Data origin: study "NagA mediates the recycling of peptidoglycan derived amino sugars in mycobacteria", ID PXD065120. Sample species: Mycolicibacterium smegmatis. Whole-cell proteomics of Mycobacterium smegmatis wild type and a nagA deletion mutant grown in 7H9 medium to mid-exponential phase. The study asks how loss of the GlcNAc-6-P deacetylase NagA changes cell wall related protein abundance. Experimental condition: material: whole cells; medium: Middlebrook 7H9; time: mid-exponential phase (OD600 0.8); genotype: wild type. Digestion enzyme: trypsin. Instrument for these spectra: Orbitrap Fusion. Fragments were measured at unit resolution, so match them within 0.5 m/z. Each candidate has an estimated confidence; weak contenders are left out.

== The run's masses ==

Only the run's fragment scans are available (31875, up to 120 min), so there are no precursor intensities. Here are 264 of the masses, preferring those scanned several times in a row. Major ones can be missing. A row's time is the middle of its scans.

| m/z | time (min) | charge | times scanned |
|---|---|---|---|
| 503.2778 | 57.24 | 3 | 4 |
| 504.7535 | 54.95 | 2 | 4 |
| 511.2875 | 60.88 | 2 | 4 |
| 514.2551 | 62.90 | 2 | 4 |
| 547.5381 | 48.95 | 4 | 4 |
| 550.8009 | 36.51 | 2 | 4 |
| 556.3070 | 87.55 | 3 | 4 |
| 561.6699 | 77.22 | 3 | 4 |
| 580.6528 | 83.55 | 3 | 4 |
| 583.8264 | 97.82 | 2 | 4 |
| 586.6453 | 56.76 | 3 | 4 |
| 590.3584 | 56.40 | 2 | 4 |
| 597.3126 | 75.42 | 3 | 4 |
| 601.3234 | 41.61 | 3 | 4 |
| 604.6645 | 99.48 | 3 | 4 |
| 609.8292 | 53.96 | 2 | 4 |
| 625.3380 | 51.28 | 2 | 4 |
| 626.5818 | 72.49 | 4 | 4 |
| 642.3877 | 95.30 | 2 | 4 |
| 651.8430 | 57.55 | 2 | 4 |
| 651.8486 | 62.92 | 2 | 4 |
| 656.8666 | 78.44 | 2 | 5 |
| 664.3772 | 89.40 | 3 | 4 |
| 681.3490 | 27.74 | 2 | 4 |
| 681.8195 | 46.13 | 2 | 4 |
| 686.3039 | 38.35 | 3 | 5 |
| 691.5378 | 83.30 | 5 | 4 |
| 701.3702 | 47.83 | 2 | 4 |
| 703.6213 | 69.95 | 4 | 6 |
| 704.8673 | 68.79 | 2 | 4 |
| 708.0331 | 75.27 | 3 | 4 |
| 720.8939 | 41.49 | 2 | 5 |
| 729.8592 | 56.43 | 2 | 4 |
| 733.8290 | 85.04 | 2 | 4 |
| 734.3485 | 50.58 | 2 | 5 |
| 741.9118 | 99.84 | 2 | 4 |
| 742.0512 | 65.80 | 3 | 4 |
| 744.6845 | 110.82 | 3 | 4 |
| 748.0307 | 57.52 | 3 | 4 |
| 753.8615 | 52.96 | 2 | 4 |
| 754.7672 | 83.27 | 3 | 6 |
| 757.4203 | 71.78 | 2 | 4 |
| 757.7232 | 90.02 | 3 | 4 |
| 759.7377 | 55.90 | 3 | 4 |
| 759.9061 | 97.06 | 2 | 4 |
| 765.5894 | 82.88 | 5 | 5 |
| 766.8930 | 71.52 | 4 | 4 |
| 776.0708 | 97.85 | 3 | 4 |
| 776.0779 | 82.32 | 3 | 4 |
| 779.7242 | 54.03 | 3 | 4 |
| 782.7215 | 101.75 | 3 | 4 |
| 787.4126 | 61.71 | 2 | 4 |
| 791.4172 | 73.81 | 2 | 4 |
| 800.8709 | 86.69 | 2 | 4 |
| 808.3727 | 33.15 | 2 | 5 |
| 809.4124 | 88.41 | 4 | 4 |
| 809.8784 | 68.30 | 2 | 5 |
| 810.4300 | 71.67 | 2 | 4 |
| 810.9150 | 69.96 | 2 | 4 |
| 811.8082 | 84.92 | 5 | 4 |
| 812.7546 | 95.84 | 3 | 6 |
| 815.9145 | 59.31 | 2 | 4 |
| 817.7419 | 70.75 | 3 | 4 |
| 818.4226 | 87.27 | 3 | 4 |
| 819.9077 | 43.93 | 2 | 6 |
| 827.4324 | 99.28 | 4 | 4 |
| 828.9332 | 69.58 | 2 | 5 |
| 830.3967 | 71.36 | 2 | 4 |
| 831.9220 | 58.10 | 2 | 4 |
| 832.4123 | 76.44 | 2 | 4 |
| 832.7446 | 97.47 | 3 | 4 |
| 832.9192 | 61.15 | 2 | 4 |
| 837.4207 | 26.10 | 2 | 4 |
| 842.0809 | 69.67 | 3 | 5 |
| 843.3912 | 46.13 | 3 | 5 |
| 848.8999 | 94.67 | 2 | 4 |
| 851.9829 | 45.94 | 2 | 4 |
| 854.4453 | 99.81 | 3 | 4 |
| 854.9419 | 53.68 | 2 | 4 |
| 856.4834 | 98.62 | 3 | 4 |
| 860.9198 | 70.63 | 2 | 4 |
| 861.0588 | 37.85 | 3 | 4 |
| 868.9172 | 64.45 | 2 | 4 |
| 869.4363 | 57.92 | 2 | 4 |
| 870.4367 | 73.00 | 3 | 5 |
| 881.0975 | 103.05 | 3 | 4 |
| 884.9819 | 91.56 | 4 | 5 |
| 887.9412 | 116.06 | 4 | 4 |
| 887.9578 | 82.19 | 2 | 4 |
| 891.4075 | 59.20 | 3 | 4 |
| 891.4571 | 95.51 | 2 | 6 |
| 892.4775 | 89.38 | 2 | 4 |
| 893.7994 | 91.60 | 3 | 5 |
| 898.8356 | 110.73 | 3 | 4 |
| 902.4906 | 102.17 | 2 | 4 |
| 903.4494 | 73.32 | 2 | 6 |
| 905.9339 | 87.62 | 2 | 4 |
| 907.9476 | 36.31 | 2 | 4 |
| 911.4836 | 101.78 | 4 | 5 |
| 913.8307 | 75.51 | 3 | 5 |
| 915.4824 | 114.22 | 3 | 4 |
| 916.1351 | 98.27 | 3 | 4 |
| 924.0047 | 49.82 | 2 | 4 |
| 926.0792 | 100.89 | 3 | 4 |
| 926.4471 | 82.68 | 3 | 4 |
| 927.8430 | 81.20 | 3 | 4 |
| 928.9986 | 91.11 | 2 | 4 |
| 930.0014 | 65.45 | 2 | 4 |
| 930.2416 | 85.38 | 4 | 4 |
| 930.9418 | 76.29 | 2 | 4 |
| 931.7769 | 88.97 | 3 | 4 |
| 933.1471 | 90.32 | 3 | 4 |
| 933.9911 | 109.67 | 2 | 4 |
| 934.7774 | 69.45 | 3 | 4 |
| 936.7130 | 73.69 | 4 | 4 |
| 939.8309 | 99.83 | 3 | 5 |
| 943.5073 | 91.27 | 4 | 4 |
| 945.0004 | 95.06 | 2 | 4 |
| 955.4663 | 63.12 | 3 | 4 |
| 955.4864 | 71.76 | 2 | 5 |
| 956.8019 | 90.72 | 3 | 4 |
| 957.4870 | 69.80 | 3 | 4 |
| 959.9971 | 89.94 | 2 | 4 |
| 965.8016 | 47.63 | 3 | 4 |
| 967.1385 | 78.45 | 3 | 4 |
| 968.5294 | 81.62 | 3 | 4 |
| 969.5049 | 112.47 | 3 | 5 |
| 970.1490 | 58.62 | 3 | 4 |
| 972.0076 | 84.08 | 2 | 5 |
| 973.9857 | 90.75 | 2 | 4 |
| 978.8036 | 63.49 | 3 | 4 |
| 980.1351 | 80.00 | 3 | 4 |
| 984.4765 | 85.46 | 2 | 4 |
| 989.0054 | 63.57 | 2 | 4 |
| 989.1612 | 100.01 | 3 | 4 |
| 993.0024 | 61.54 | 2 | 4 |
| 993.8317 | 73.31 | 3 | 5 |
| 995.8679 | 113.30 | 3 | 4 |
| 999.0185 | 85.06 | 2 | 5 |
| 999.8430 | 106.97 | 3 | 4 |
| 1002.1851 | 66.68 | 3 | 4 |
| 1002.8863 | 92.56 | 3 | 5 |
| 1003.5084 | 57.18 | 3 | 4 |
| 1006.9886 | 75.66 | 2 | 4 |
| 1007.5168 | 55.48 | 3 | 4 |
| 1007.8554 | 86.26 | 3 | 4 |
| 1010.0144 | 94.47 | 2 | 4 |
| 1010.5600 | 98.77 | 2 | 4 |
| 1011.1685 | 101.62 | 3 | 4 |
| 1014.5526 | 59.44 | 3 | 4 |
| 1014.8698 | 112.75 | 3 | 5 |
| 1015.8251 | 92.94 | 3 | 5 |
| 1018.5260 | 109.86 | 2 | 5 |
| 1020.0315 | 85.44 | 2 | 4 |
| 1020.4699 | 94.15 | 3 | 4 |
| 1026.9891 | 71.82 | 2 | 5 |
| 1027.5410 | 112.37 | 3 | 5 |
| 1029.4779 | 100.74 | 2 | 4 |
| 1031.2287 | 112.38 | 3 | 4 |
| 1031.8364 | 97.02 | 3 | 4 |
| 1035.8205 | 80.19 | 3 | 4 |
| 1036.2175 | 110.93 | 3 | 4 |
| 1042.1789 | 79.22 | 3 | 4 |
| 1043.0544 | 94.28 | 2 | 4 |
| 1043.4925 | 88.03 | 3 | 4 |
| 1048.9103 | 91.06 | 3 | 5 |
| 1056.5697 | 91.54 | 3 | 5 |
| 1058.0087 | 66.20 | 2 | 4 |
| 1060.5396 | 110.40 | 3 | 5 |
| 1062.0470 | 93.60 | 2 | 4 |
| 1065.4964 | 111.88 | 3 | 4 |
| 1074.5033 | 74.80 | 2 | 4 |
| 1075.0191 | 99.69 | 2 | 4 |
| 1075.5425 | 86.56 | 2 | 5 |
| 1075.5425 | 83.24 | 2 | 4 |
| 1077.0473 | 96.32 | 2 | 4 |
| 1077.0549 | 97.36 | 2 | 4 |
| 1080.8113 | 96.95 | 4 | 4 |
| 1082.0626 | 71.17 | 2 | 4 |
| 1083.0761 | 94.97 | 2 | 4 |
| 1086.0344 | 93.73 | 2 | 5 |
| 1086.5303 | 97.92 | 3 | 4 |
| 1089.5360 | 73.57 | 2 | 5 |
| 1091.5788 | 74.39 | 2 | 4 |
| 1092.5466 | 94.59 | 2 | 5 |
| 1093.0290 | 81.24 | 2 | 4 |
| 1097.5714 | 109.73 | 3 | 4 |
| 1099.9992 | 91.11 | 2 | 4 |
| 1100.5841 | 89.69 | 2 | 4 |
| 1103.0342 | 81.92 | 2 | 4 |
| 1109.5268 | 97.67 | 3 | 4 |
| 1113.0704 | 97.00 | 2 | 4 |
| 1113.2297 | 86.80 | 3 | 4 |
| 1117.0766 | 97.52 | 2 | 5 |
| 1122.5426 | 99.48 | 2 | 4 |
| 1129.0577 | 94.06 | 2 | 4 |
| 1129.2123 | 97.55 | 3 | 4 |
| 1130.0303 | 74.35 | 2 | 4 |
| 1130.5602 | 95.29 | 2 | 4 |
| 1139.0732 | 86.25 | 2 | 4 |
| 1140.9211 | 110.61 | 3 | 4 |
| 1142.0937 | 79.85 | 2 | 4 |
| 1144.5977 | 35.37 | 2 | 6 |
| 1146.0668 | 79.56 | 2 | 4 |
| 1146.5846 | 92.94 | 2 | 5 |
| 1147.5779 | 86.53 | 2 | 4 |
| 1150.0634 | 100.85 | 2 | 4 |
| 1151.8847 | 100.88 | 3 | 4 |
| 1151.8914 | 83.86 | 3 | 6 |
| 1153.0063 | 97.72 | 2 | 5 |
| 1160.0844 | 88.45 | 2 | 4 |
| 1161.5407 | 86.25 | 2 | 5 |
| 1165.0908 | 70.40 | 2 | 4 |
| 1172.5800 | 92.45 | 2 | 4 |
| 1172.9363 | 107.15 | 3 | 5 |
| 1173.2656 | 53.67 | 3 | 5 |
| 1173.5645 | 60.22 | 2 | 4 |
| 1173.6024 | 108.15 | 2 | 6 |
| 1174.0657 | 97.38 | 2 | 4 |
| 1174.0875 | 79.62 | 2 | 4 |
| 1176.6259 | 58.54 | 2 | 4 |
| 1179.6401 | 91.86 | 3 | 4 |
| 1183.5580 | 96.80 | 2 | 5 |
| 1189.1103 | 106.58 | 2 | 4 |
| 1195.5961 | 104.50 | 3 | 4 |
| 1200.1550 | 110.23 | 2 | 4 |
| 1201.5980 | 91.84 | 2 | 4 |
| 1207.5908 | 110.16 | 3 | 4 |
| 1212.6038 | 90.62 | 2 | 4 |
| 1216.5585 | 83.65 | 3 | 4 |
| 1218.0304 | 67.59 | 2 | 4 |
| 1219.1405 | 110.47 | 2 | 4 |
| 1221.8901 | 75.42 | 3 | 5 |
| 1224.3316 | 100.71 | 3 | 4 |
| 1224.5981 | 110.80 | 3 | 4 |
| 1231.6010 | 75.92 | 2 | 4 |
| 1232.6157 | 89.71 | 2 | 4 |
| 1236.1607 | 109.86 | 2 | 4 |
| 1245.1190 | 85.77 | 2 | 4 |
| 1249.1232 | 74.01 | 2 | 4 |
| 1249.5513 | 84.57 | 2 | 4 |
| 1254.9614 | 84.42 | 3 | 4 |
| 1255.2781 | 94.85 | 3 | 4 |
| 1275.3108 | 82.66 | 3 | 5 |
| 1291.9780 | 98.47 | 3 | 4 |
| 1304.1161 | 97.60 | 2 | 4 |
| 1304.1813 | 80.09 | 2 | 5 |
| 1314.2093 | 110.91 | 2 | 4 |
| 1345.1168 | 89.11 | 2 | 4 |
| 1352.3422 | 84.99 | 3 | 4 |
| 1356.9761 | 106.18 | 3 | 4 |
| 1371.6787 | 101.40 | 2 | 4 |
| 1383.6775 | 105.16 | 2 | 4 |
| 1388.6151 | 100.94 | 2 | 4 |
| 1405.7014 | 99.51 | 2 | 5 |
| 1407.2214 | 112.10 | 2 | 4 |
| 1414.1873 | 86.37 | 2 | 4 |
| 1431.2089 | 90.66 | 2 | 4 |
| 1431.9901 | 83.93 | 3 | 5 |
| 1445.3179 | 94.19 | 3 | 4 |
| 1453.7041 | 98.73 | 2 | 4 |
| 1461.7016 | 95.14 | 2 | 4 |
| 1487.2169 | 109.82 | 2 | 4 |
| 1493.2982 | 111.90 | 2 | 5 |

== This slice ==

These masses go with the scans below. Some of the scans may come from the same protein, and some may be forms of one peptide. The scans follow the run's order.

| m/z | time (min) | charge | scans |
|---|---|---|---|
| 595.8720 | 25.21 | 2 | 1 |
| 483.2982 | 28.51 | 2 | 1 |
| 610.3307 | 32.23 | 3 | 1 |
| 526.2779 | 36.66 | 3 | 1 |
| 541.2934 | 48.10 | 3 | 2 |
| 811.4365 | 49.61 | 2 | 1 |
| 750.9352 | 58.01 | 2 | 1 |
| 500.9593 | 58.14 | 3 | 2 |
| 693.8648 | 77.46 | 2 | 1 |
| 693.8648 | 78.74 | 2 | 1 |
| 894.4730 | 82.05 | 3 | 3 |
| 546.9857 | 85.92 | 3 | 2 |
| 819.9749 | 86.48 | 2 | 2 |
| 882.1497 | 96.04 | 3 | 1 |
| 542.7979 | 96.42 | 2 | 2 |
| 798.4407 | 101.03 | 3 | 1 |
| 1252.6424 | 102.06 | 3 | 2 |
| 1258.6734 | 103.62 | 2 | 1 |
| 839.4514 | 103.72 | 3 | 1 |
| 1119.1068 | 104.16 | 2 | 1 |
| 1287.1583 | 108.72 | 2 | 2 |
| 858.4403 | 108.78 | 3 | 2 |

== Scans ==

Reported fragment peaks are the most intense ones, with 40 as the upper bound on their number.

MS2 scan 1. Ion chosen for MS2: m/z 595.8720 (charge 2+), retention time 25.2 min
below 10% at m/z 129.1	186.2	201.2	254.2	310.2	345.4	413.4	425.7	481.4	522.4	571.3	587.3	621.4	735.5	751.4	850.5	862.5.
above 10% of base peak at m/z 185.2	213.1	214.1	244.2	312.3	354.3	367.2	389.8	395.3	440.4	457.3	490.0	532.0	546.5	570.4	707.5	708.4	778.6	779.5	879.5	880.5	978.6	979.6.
Peak identities: 244.2 y2 +PK; 457.3 y4 +GR; 570.4 y5 +L; 707.5 y6 +H; 354.3 y6^2; 778.6 y7 +A; 389.8 y7^2; 879.5 y8 +T; 440.4 y8^2; 978.6 y9 +V; 490.0 y9^2; 546.5 y10^2 +I; 213.1 b2 +VI; 312.3 b3 +V; 413.4 b4 +T; 621.4 b6 +AH; 129.1 y1-18; 862.5 y8-17; 395.3 b4-18; 185.2 a2; 571.3 y5 isotope; 708.4 y6 isotope; 779.5 y7 isotope; 880.5 y8 isotope; 979.6 y9 isotope
Sequences that fit:
* VIVTAHLGRPK, probability 0.99

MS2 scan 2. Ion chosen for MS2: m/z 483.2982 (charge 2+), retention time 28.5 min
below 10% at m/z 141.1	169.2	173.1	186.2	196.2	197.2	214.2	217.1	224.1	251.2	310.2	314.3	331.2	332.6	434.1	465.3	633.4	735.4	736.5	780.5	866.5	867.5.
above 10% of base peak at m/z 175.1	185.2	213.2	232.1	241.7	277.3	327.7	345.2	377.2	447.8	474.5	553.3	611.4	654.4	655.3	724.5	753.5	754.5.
Relative to scan 1, the neutral mass is about 225.15 Da lighter. Shared peaks include that scan's b2. Shifted by that mass, divided by the ion's charge: scan 1's y4 to 232.1 (y2 here), y5 to 345.2 (y3 here), y6^2 to 241.7 (y4^2 here), y7 to 553.3 (y5 here), y7^2 to 277.3 (y5^2 here).
Peak identities: 175.1 y1 +R; 232.1 y2 +G; 345.2 y3 +L; 241.7 y4^2 +H; 553.3 y5 +A; 277.3 y5^2; 654.4 y6 +T; 327.7 y6^2; 753.5 y7 +V; 377.2 y7^2; 866.5 y8 +I; 213.2 b2 +VI; 465.3 y4-17; 735.4 y7-18; 196.2 b2-17; 185.2 a2; 474.5 precursor-18^2; 655.3 y6 isotope; 754.5 y7 isotope
Sequences that fit:
* VIVTAHLGR, probability 0.99

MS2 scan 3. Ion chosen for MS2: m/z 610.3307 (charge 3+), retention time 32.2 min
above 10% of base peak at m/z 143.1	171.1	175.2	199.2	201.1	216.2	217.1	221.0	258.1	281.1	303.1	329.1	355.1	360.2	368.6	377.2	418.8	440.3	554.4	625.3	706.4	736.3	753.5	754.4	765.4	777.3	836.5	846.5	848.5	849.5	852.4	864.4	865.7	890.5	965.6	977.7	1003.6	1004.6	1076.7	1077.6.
Peak identities: 175.2 y1 +R; 303.1 y3 +GA; 440.3 y4 +H; 554.4 y5 +N; 625.3 y6 +A; 753.5 y7 +Q; 377.2 y7^2; 852.4 y8 +V; 965.6 y9 +L; 199.2 b2 +VV; 355.1 b7^2; 765.4 b8 +G; 864.4 b9 +V; 977.7 b10 +L; 1076.7 b11 +V; 736.3 y7-17; 846.5 b9-18; 171.1 a2; 754.4 y7 isotope; 1077.6 b11 isotope
Sequences that fit:
* VVGDHTVGVLVQANHGAR, probability 0.99

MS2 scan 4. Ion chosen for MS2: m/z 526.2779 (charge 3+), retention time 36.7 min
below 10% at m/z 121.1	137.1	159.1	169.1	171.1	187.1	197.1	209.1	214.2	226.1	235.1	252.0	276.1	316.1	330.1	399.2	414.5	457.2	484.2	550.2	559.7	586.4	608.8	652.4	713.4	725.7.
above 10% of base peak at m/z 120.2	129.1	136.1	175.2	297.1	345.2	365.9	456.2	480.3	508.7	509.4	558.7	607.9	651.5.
Peak identities: 175.2 y1 +R; 365.9 y7^2; 480.3 y10^2 +GGD; 508.7 y11^2 +G; 558.7 y12^2 +V; 607.9 y13^2 +V; 651.5 y14^2 +S; 129.1 b2 +GA; 276.1 b3 +F; 713.4 y7-17; 345.2 b4-18; 120.2 F immonium
Sequences that fit:
* GAFSVVGGGDSAAAVRR, probability 0.99

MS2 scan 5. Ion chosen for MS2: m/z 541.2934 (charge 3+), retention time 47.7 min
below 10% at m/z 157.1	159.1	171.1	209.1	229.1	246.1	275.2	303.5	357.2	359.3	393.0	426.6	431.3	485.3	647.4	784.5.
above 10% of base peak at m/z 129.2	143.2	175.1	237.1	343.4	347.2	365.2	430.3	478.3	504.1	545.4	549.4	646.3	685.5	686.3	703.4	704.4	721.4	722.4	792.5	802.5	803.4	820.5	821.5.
Peak identities: 175.1 y1 +R; 246.1 y2 +A; 359.3 y3 +L; 430.3 y4 +A; 545.4 y5 +D; 646.3 y6 +T; 703.4 y7 +G; 802.5 y8 +V; 237.1 b2 +HV; 365.2 b3 +Q; 478.3 b4 +L; 549.4 b5 +A; 275.2 b5^2; 721.4 b7 +GD; 820.5 b8 +V; 157.1 y1-18; 229.1 y2-17; 784.5 y8-18; 393.0 y8-18^2; 347.2 b3-18; 209.1 a2; 431.3 y4 isotope; 647.4 y6 isotope; 704.4 y7 isotope; 722.4 b7 isotope; 803.4 y8 isotope; 821.5 b8 isotope
Sequences that fit:
* HVQLAGDVVGTDALAR, probability 0.99

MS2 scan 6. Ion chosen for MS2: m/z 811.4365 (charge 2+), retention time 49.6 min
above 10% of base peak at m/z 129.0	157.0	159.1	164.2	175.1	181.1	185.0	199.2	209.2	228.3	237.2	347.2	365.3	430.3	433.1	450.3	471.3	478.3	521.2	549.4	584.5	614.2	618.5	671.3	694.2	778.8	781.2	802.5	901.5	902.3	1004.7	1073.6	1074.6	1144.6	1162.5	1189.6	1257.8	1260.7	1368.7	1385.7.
Same neutral mass as scan 5, in a different charge state, but 2 min later. The peaks in common include that scan's b2, b3, b4, b5, y1 and y4.
Peak identities: 175.1 y1 +R; 430.3 y4 +ALA; 901.5 y9; 1073.6 y11 +GD; 1144.6 y12 +A; 1257.8 y13 +L; 1385.7 y14 +Q; 237.2 b2 +HV; 365.3 b3 +Q; 478.3 b4 +L; 549.4 b5 +A; 1368.7 y14-17; 347.2 b3-18; 209.2 a2; 450.3 a4; 521.2 a5; 902.3 y9 isotope; 1074.6 y11 isotope
Sequences that fit:
* HVQLAGDVVGTDALAR, probability 0.99

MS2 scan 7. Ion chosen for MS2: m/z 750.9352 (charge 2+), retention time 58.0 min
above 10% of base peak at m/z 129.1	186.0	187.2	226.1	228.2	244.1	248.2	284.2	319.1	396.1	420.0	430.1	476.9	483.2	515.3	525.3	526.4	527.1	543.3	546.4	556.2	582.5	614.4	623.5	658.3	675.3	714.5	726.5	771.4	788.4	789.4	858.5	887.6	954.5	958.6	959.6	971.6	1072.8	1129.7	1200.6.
Peak identities: 248.2 y2 +TK; 319.1 y3 +A; 546.4 y5 +NL; 675.3 y6 +E; 788.4 y7 +I; 887.6 y8 +V; 958.6 y9 +A; 430.1 b4; 543.3 b5 +L; 614.4 b6 +A; 129.1 y1-18; 771.4 y7-17; 284.2 b3-18; 525.3 b5-18; 515.3 a5; 526.4 b5-17 or b10-18^2; 658.3 y6-17 or y12^2; 789.4 y7 isotope; 959.6 y9 isotope
Sequences that fit:
* VSDKLAVIENLATK, probability 0.99

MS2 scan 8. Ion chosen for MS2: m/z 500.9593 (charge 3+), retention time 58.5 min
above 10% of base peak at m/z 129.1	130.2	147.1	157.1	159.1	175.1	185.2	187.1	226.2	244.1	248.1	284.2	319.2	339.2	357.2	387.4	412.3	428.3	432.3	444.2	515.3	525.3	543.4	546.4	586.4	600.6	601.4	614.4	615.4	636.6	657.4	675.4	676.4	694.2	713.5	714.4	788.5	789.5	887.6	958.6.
The same neutral mass as scan 7, at another charge. The peaks in common include scan 7's b6, y2, y3, y5, y6, y7, y8 and y9.
Peak identities: 147.1 y1 +K; 248.1 y2 +T; 319.2 y3 +A; 432.3 y4 +L; 546.4 y5 +N; 675.4 y6 +E; 788.5 y7 +I; 887.6 y8 +V; 444.2 y8^2; 958.6 y9 +A; 600.6 y11^2 +KL; 187.1 b2 +VS; 543.4 b5 +DKL; 614.4 b6 +A; 713.5 b7 +V; 357.2 b7^2; 129.1 y1-18; 284.2 b3-18; 412.3 b4-18; 525.3 b5-18; 159.1 a2; 515.3 a5; 586.4 a6; 615.4 b6 isotope; 676.4 y6 isotope; 714.4 b7 isotope; 789.5 y7 isotope
Sequences that fit:
* VSDKLAVIENLATK, probability 0.99

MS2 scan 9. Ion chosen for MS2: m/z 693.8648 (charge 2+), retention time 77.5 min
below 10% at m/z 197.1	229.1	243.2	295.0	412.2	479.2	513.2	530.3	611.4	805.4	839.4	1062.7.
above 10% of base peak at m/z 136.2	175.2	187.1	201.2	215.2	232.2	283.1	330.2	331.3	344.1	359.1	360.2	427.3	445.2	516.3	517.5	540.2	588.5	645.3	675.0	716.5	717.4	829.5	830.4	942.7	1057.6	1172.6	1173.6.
Peak identities: 175.2 y1 +R; 232.2 y2 +G; 360.2 y3 +Q; 516.3 y5 +GV; 645.3 y6 +E; 716.5 y7 +A; 829.5 y8 +L; 942.7 y9 +L; 1057.6 y10 +D; 1172.6 y11 +D; 215.2 b2 +TL; 330.2 b3 +D; 445.2 b4 +D; 197.1 b2-18; 427.3 b4-18; 540.2 b5-18; 187.1 a2; 530.3 a5; 517.5 y5 isotope; 717.4 y7 isotope; 830.4 y8 isotope; 1173.6 y11 isotope
Sequences that fit:
* TLDDLLAEGVQGR, probability 0.99

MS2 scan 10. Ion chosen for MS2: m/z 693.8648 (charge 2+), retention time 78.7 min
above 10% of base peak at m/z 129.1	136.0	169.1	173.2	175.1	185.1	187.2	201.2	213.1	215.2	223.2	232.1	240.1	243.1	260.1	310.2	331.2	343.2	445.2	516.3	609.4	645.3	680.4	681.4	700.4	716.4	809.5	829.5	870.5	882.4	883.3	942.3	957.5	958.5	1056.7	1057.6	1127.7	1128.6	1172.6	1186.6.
Same precursor as scan 9. Recurring here: that scan's y1, y2, y5, y6, y7, y8, y10 and y11.
Peak identities: 175.1 y1 +R; 232.1 y2 +G; 516.3 y5 +GVQ; 645.3 y6 +E; 716.4 y7 +A; 829.5 y8 +L; 1057.6 y10 +DL; 1172.6 y11 +D; 215.2 b2 +TL; 445.2 b4 +DD; 343.2 y3-17; 187.2 a2
Sequences that fit:
* TLDDLLAEGVQGR, probability 0.99

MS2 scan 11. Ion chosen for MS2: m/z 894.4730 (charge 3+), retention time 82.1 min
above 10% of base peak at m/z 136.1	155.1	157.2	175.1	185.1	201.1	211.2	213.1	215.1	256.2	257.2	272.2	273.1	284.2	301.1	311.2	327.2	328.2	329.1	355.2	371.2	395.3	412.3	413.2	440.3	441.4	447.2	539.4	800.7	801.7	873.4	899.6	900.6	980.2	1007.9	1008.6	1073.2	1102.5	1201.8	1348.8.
Peak identities: 899.6 y8; 873.4 y17^2; 1007.9 y20^2 +GPD; 185.1 b2 +AL; 256.2 b3 +A; 327.2 b4 +A; 157.2 a2; 412.3 a5; 440.3 y3 or b5; 539.4 y4 or b6
Sequences that fit:
* ALAALVEGPDGSPGVFVSDGFGVVHRK, probability 0.90

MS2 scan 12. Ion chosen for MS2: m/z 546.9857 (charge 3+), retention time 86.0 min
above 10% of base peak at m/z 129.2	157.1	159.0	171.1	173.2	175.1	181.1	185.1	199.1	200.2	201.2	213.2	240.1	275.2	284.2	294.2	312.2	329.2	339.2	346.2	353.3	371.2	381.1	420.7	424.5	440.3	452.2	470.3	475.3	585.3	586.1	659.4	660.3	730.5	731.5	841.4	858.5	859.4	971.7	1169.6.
Peak identities: 275.2 y3 +GAK; 346.2 y4 +A; 475.3 y5 +E; 659.4 y7 +LA; 730.5 y8 +A; 858.5 y9 +Q; 971.7 y10 +L; 1169.6 y12 +PT; 585.3 y12^2; 213.2 b2 +VI; 284.2 b3 +A; 371.2 b4 +S; 470.3 b5 +V; 129.2 y1-18; 329.2 y4-17; 353.3 b4-18; 452.2 b5-18; 185.1 a2; 660.3 y7 isotope; 731.5 y8 isotope; 859.4 y9 isotope
Sequences that fit:
* VIASVPTLQALAEAGAK, probability 0.99

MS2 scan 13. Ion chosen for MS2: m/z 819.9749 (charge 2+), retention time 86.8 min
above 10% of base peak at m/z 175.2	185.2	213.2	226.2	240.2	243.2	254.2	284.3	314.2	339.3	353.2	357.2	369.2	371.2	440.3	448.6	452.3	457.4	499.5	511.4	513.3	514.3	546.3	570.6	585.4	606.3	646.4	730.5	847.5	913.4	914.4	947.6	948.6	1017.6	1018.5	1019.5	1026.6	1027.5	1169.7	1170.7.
Same neutral mass as scan 12, at another charge. The peaks in common include scan 12's b2, b3, b4, y8, y12 and y12^2.
Peak identities: 546.3 y6; 730.5 y8 +AL; 1169.7 y12; 585.4 y12^2; 213.2 b2 +VI; 284.3 b3 +A; 371.2 b4 +S; 353.2 b4-18; 452.3 b5-18; 185.2 a2; 1170.7 y12 isotope
Sequences that fit:
* VIASVPTLQALAEAGAK, probability 0.90

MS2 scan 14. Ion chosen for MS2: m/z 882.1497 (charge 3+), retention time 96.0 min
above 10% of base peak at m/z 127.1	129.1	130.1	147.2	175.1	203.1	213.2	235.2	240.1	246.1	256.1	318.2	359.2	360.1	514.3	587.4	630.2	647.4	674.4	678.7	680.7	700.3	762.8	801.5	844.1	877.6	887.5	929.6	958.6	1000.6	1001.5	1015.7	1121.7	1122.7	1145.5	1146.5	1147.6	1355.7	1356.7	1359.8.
Peak identities: 147.2 y1 +K; 246.1 y2 +V; 887.5 y9; 1121.7 y11 +YA; 630.2 y12^2 +H; 1355.7 y13 +P; 678.7 y13^2; 877.6 y17^2; 514.3 b5; 762.8 b14^2; 844.1 b15^2 +Y; 240.1 b2-17; 129.1 y1-18 or b2^2; 958.6 y10 or b18^2; 1356.7 y13 isotope
Sequences that fit:
* KQASVYDVATLLPHYAGTLVAAEVK, probability 0.90

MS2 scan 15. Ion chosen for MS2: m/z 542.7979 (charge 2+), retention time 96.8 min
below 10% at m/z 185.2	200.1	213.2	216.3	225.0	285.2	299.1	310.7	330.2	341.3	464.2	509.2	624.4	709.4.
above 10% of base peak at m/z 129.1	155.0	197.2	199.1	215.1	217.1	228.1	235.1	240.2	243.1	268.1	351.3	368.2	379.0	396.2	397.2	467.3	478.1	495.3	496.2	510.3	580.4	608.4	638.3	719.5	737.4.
Peak identities: 235.1 y2 +ES; 243.1 b2 +EL; 397.2 b4 +PG; 510.3 b5 +I; 638.3 b6 +Q; 737.4 b7 +V; 217.1 y2-18; 330.2 y3-18; 225.0 b2-18; 719.5 b7-18; 215.1 a2; 709.4 a7
Sequences that fit:
* ELPGIQVLES, probability 0.99

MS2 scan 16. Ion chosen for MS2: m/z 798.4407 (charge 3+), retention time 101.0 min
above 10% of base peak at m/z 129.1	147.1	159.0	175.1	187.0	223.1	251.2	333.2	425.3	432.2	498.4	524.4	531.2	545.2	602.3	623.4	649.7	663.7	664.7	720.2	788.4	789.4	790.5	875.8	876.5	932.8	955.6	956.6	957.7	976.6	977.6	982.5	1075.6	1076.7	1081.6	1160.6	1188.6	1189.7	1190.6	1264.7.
Peak identities: 147.1 y1 +K; 333.2 y3 +AD; 432.2 y4 +V; 531.2 y5 +V; 955.6 y9; 498.4 b4; 790.5 b6 +EY; 976.6 b8 +AD; 1075.6 b9 +V; 1188.6 b10 +I; 663.7 b11^2 +H; 720.2 b12^2 +L; 875.8 b15^2 +PVD; 129.1 a1 or y1-18; 956.6 y9 isotope; 977.6 b8 isotope; 1076.7 b9 isotope; 1189.7 b10 isotope
Sequences that fit:
* RLLDEYADVIHLPVDIVVADK, probability 0.99

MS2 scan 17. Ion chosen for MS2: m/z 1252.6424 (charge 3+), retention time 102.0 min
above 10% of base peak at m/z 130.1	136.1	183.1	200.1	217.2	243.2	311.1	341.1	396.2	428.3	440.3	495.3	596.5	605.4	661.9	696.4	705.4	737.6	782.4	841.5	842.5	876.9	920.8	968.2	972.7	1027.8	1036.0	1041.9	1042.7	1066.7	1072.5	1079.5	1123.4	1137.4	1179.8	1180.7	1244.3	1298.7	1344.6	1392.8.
Peak identities: 842.5 y8; 1066.7 y20^2; 440.3 b4; 1072.5 b10; 605.4 b11^2 +H; 661.9 b12^2 +I; 705.4 b13^2 +S; 841.5 b17^2; 876.9 b18^2 +A; 920.8 b19^2 +S; 1041.9 b21^2 +LE; 1179.8 b23^2 +YL; 1244.3 b24^2 +E; 1123.4 b22^2 or y22^2; 136.1 Y immonium
Sequences that fit:
* RLGLPEDGFSHISTGGGASLEYLEGKELPGIQVLES, probability 0.90

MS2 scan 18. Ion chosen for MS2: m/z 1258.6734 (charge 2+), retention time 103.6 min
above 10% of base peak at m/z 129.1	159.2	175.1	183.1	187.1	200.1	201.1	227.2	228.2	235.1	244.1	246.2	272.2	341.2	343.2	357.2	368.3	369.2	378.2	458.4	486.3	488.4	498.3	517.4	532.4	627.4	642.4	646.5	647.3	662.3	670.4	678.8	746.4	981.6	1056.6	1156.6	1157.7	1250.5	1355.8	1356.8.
Peak identities: 246.2 y2 +VK; 517.4 y5 +AAE; 1355.8 y13; 200.1 b2 +QA; 129.1 y1-18; 228.2 y2-18; 183.1 b2-17; 368.3 b4-18; 369.2 b4-17; 746.4 b7-17; 1356.8 y13 isotope
Sequences that fit:
* QASVYDVATLLPHYAGTLVAAEVK, probability 0.60

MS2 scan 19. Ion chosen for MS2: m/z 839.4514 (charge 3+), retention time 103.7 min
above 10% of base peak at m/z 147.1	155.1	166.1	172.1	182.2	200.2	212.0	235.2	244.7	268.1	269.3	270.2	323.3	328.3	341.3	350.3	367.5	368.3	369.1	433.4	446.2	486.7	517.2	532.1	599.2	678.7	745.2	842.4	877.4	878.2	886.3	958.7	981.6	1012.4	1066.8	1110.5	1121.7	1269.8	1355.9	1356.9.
Against scan 14, the neutral mass is about 128.09 Da lighter. The peaks in common include scan 14's y1, y11, y13, y13^2 and y17^2.
Peak identities: 147.1 y1 +K; 446.2 y4 +AEV; 517.2 y5 +A; 958.7 y10; 1121.7 y11 +Y; 1355.9 y13 +PH; 678.7 y13^2; 842.4 y16^2 +TLL; 877.4 y17^2 +A; 200.2 b2 +QA; 182.2 b2-18; 270.2 b3-17; 368.3 b4-18; 172.1 a2; 1356.9 y13 isotope
Sequences that fit:
* QASVYDVATLLPHYAGTLVAAEVK, probability 0.90

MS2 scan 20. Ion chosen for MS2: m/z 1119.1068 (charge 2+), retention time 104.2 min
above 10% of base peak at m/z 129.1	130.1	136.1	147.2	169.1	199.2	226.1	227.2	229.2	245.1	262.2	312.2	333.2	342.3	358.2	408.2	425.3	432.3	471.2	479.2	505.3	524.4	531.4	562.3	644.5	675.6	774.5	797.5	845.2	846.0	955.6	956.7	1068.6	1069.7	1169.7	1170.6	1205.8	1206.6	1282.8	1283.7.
Relative to scan 16, this peptide measures about 156.10 Da lighter. The peaks in common include scan 16's y1, y3, y4, y5 and y9. Shifted by that mass, divided by the ion's charge: that scan's b4 to 342.3 (b3 here), b15^2 to 797.5 (b14^2 here).
Peak identities: 147.2 y1 +K; 262.2 y2 +D; 333.2 y3 +A; 432.3 y4 +V; 531.4 y5 +V; 644.5 y6 +I; 955.6 y9 +PVD; 1068.6 y10 +L; 1205.8 y11 +H; 227.2 b2 +LL; 342.3 b3 +D; 471.2 b4 +E; 1169.7 b10; 1282.8 b11 +L; 797.5 b14^2 +PVD; 129.1 y1-18; 199.2 a2; 136.1 Y immonium; 956.7 y9 isotope; 1069.7 y10 isotope; 1206.6 y11 isotope; 1283.7 b11 isotope
Sequences that fit:
* LLDEYADVIHLPVDIVVADK, probability 0.99

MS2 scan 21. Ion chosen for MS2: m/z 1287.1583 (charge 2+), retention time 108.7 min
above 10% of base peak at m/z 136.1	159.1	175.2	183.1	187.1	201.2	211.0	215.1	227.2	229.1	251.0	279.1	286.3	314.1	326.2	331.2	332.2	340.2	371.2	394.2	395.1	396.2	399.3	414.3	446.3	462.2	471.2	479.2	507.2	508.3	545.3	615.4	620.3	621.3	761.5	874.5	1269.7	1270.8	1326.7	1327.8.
Peak identities: 175.2 y1 +R; 331.2 y3 +GV; 446.3 y4 +D; 545.3 y5 +V; 761.5 y7 +TD; 874.5 y8 +I; 1269.7 y12; 1326.7 y13 +G; 279.1 b2 +DY; 394.2 b3 +D; 507.2 b4 +I; 620.3 b5 +I; 314.1 y3-17; 251.0 a2; 479.2 a4; 136.1 Y immonium; 395.1 b3 isotope; 508.3 b4 isotope; 621.3 b5 isotope; 1327.8 y13 isotope
Sequences that fit:
* DYDIIIGDLQTGPLNAITDVDGVR, probability 0.99

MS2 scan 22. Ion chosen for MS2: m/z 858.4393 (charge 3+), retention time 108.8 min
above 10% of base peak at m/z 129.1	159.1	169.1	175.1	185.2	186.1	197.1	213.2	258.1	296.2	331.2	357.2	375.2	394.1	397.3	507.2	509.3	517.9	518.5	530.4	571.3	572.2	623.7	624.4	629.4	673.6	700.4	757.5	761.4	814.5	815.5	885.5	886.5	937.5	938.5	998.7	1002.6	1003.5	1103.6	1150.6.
Same neutral mass as scan 21, in a different charge state and at about the same time. The peaks in common include that scan's b3, b4, y1, y3 and y7.
Peak identities: 175.1 y1 +R; 331.2 y3 +GV; 761.4 y7; 394.1 b3 +DYD; 507.2 b4 +I; 1150.6 b22^2
Sequences that fit:
* DYDIIIGDLQTGPLNAITDVDGVR, probability 0.90

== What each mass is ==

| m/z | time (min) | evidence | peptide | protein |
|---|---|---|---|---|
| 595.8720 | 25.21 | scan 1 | VIVTAHLGRPK | pgk |
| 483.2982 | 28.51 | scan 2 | VIVTAHLGR | pgk |
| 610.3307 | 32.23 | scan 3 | VVGDHTVGVLVQANHGAR | D-aminopeptidase (A0QU64) |
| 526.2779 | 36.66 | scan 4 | GAFSVVGGGDSAAAVRR | pgk |
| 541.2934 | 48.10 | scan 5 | HVQLAGDVVGTDALAR | pgk |
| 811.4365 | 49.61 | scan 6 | HVQLAGDVVGTDALAR | pgk |
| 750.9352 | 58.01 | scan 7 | VSDKLAVIENLATK | pgk |
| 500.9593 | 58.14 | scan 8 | VSDKLAVIENLATK | pgk |
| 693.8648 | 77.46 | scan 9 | TLDDLLAEGVQGR | pgk |
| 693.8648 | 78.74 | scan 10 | TLDDLLAEGVQGR | pgk |
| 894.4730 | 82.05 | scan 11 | ALAALVEGPDGSPGVFVSDGFGVVHRK | pgk |
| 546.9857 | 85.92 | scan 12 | VIASVPTLQALAEAGAK | pgk |
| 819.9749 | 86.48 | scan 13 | VIASVPTLQALAEAGAK | pgk |
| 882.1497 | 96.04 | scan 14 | KQASVYDVATLLPHYAGTLVAAEVK | pgk |
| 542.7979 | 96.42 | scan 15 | ELPGIQVLES | pgk |
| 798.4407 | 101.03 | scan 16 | RLLDEYADVIHLPVDIVVADK | pgk |
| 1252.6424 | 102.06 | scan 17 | RLGLPEDGFSHISTGGGASLEYLEGKELPGIQVLES | pgk |
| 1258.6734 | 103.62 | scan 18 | QASVYDVATLLPHYAGTLVAAEVK (uncertain) | pgk, if the peptide is right |
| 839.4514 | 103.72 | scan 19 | QASVYDVATLLPHYAGTLVAAEVK | pgk |
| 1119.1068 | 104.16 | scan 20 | LLDEYADVIHLPVDIVVADK | pgk |
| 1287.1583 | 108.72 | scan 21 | DYDIIIGDLQTGPLNAITDVDGVR | D-aminopeptidase (A0QU64) |
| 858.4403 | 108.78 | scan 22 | DYDIIIGDLQTGPLNAITDVDGVR | D-aminopeptidase (A0QU64) |

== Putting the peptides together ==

- Scans 1, 2, 4, 5, 6, 7, 8, 9, 10, 11, 12, 13, 14, 15, 16, 17, 19 and 20: 14 peptides of Phosphoglycerate kinase (pgk, A0QWW3). These scans cover residues 5-17, 41-68, 91-106, 141-191, 213-226, 263-283 and 357-408 of its 408 residues. Scan 18 may belong here too.
- Scans 3, 21 and 22: 2 peptides of D-aminopeptidase (MSMEG_2092, A0QU64). These scans cover residues 6-29 and 189-206 of its 367 residues.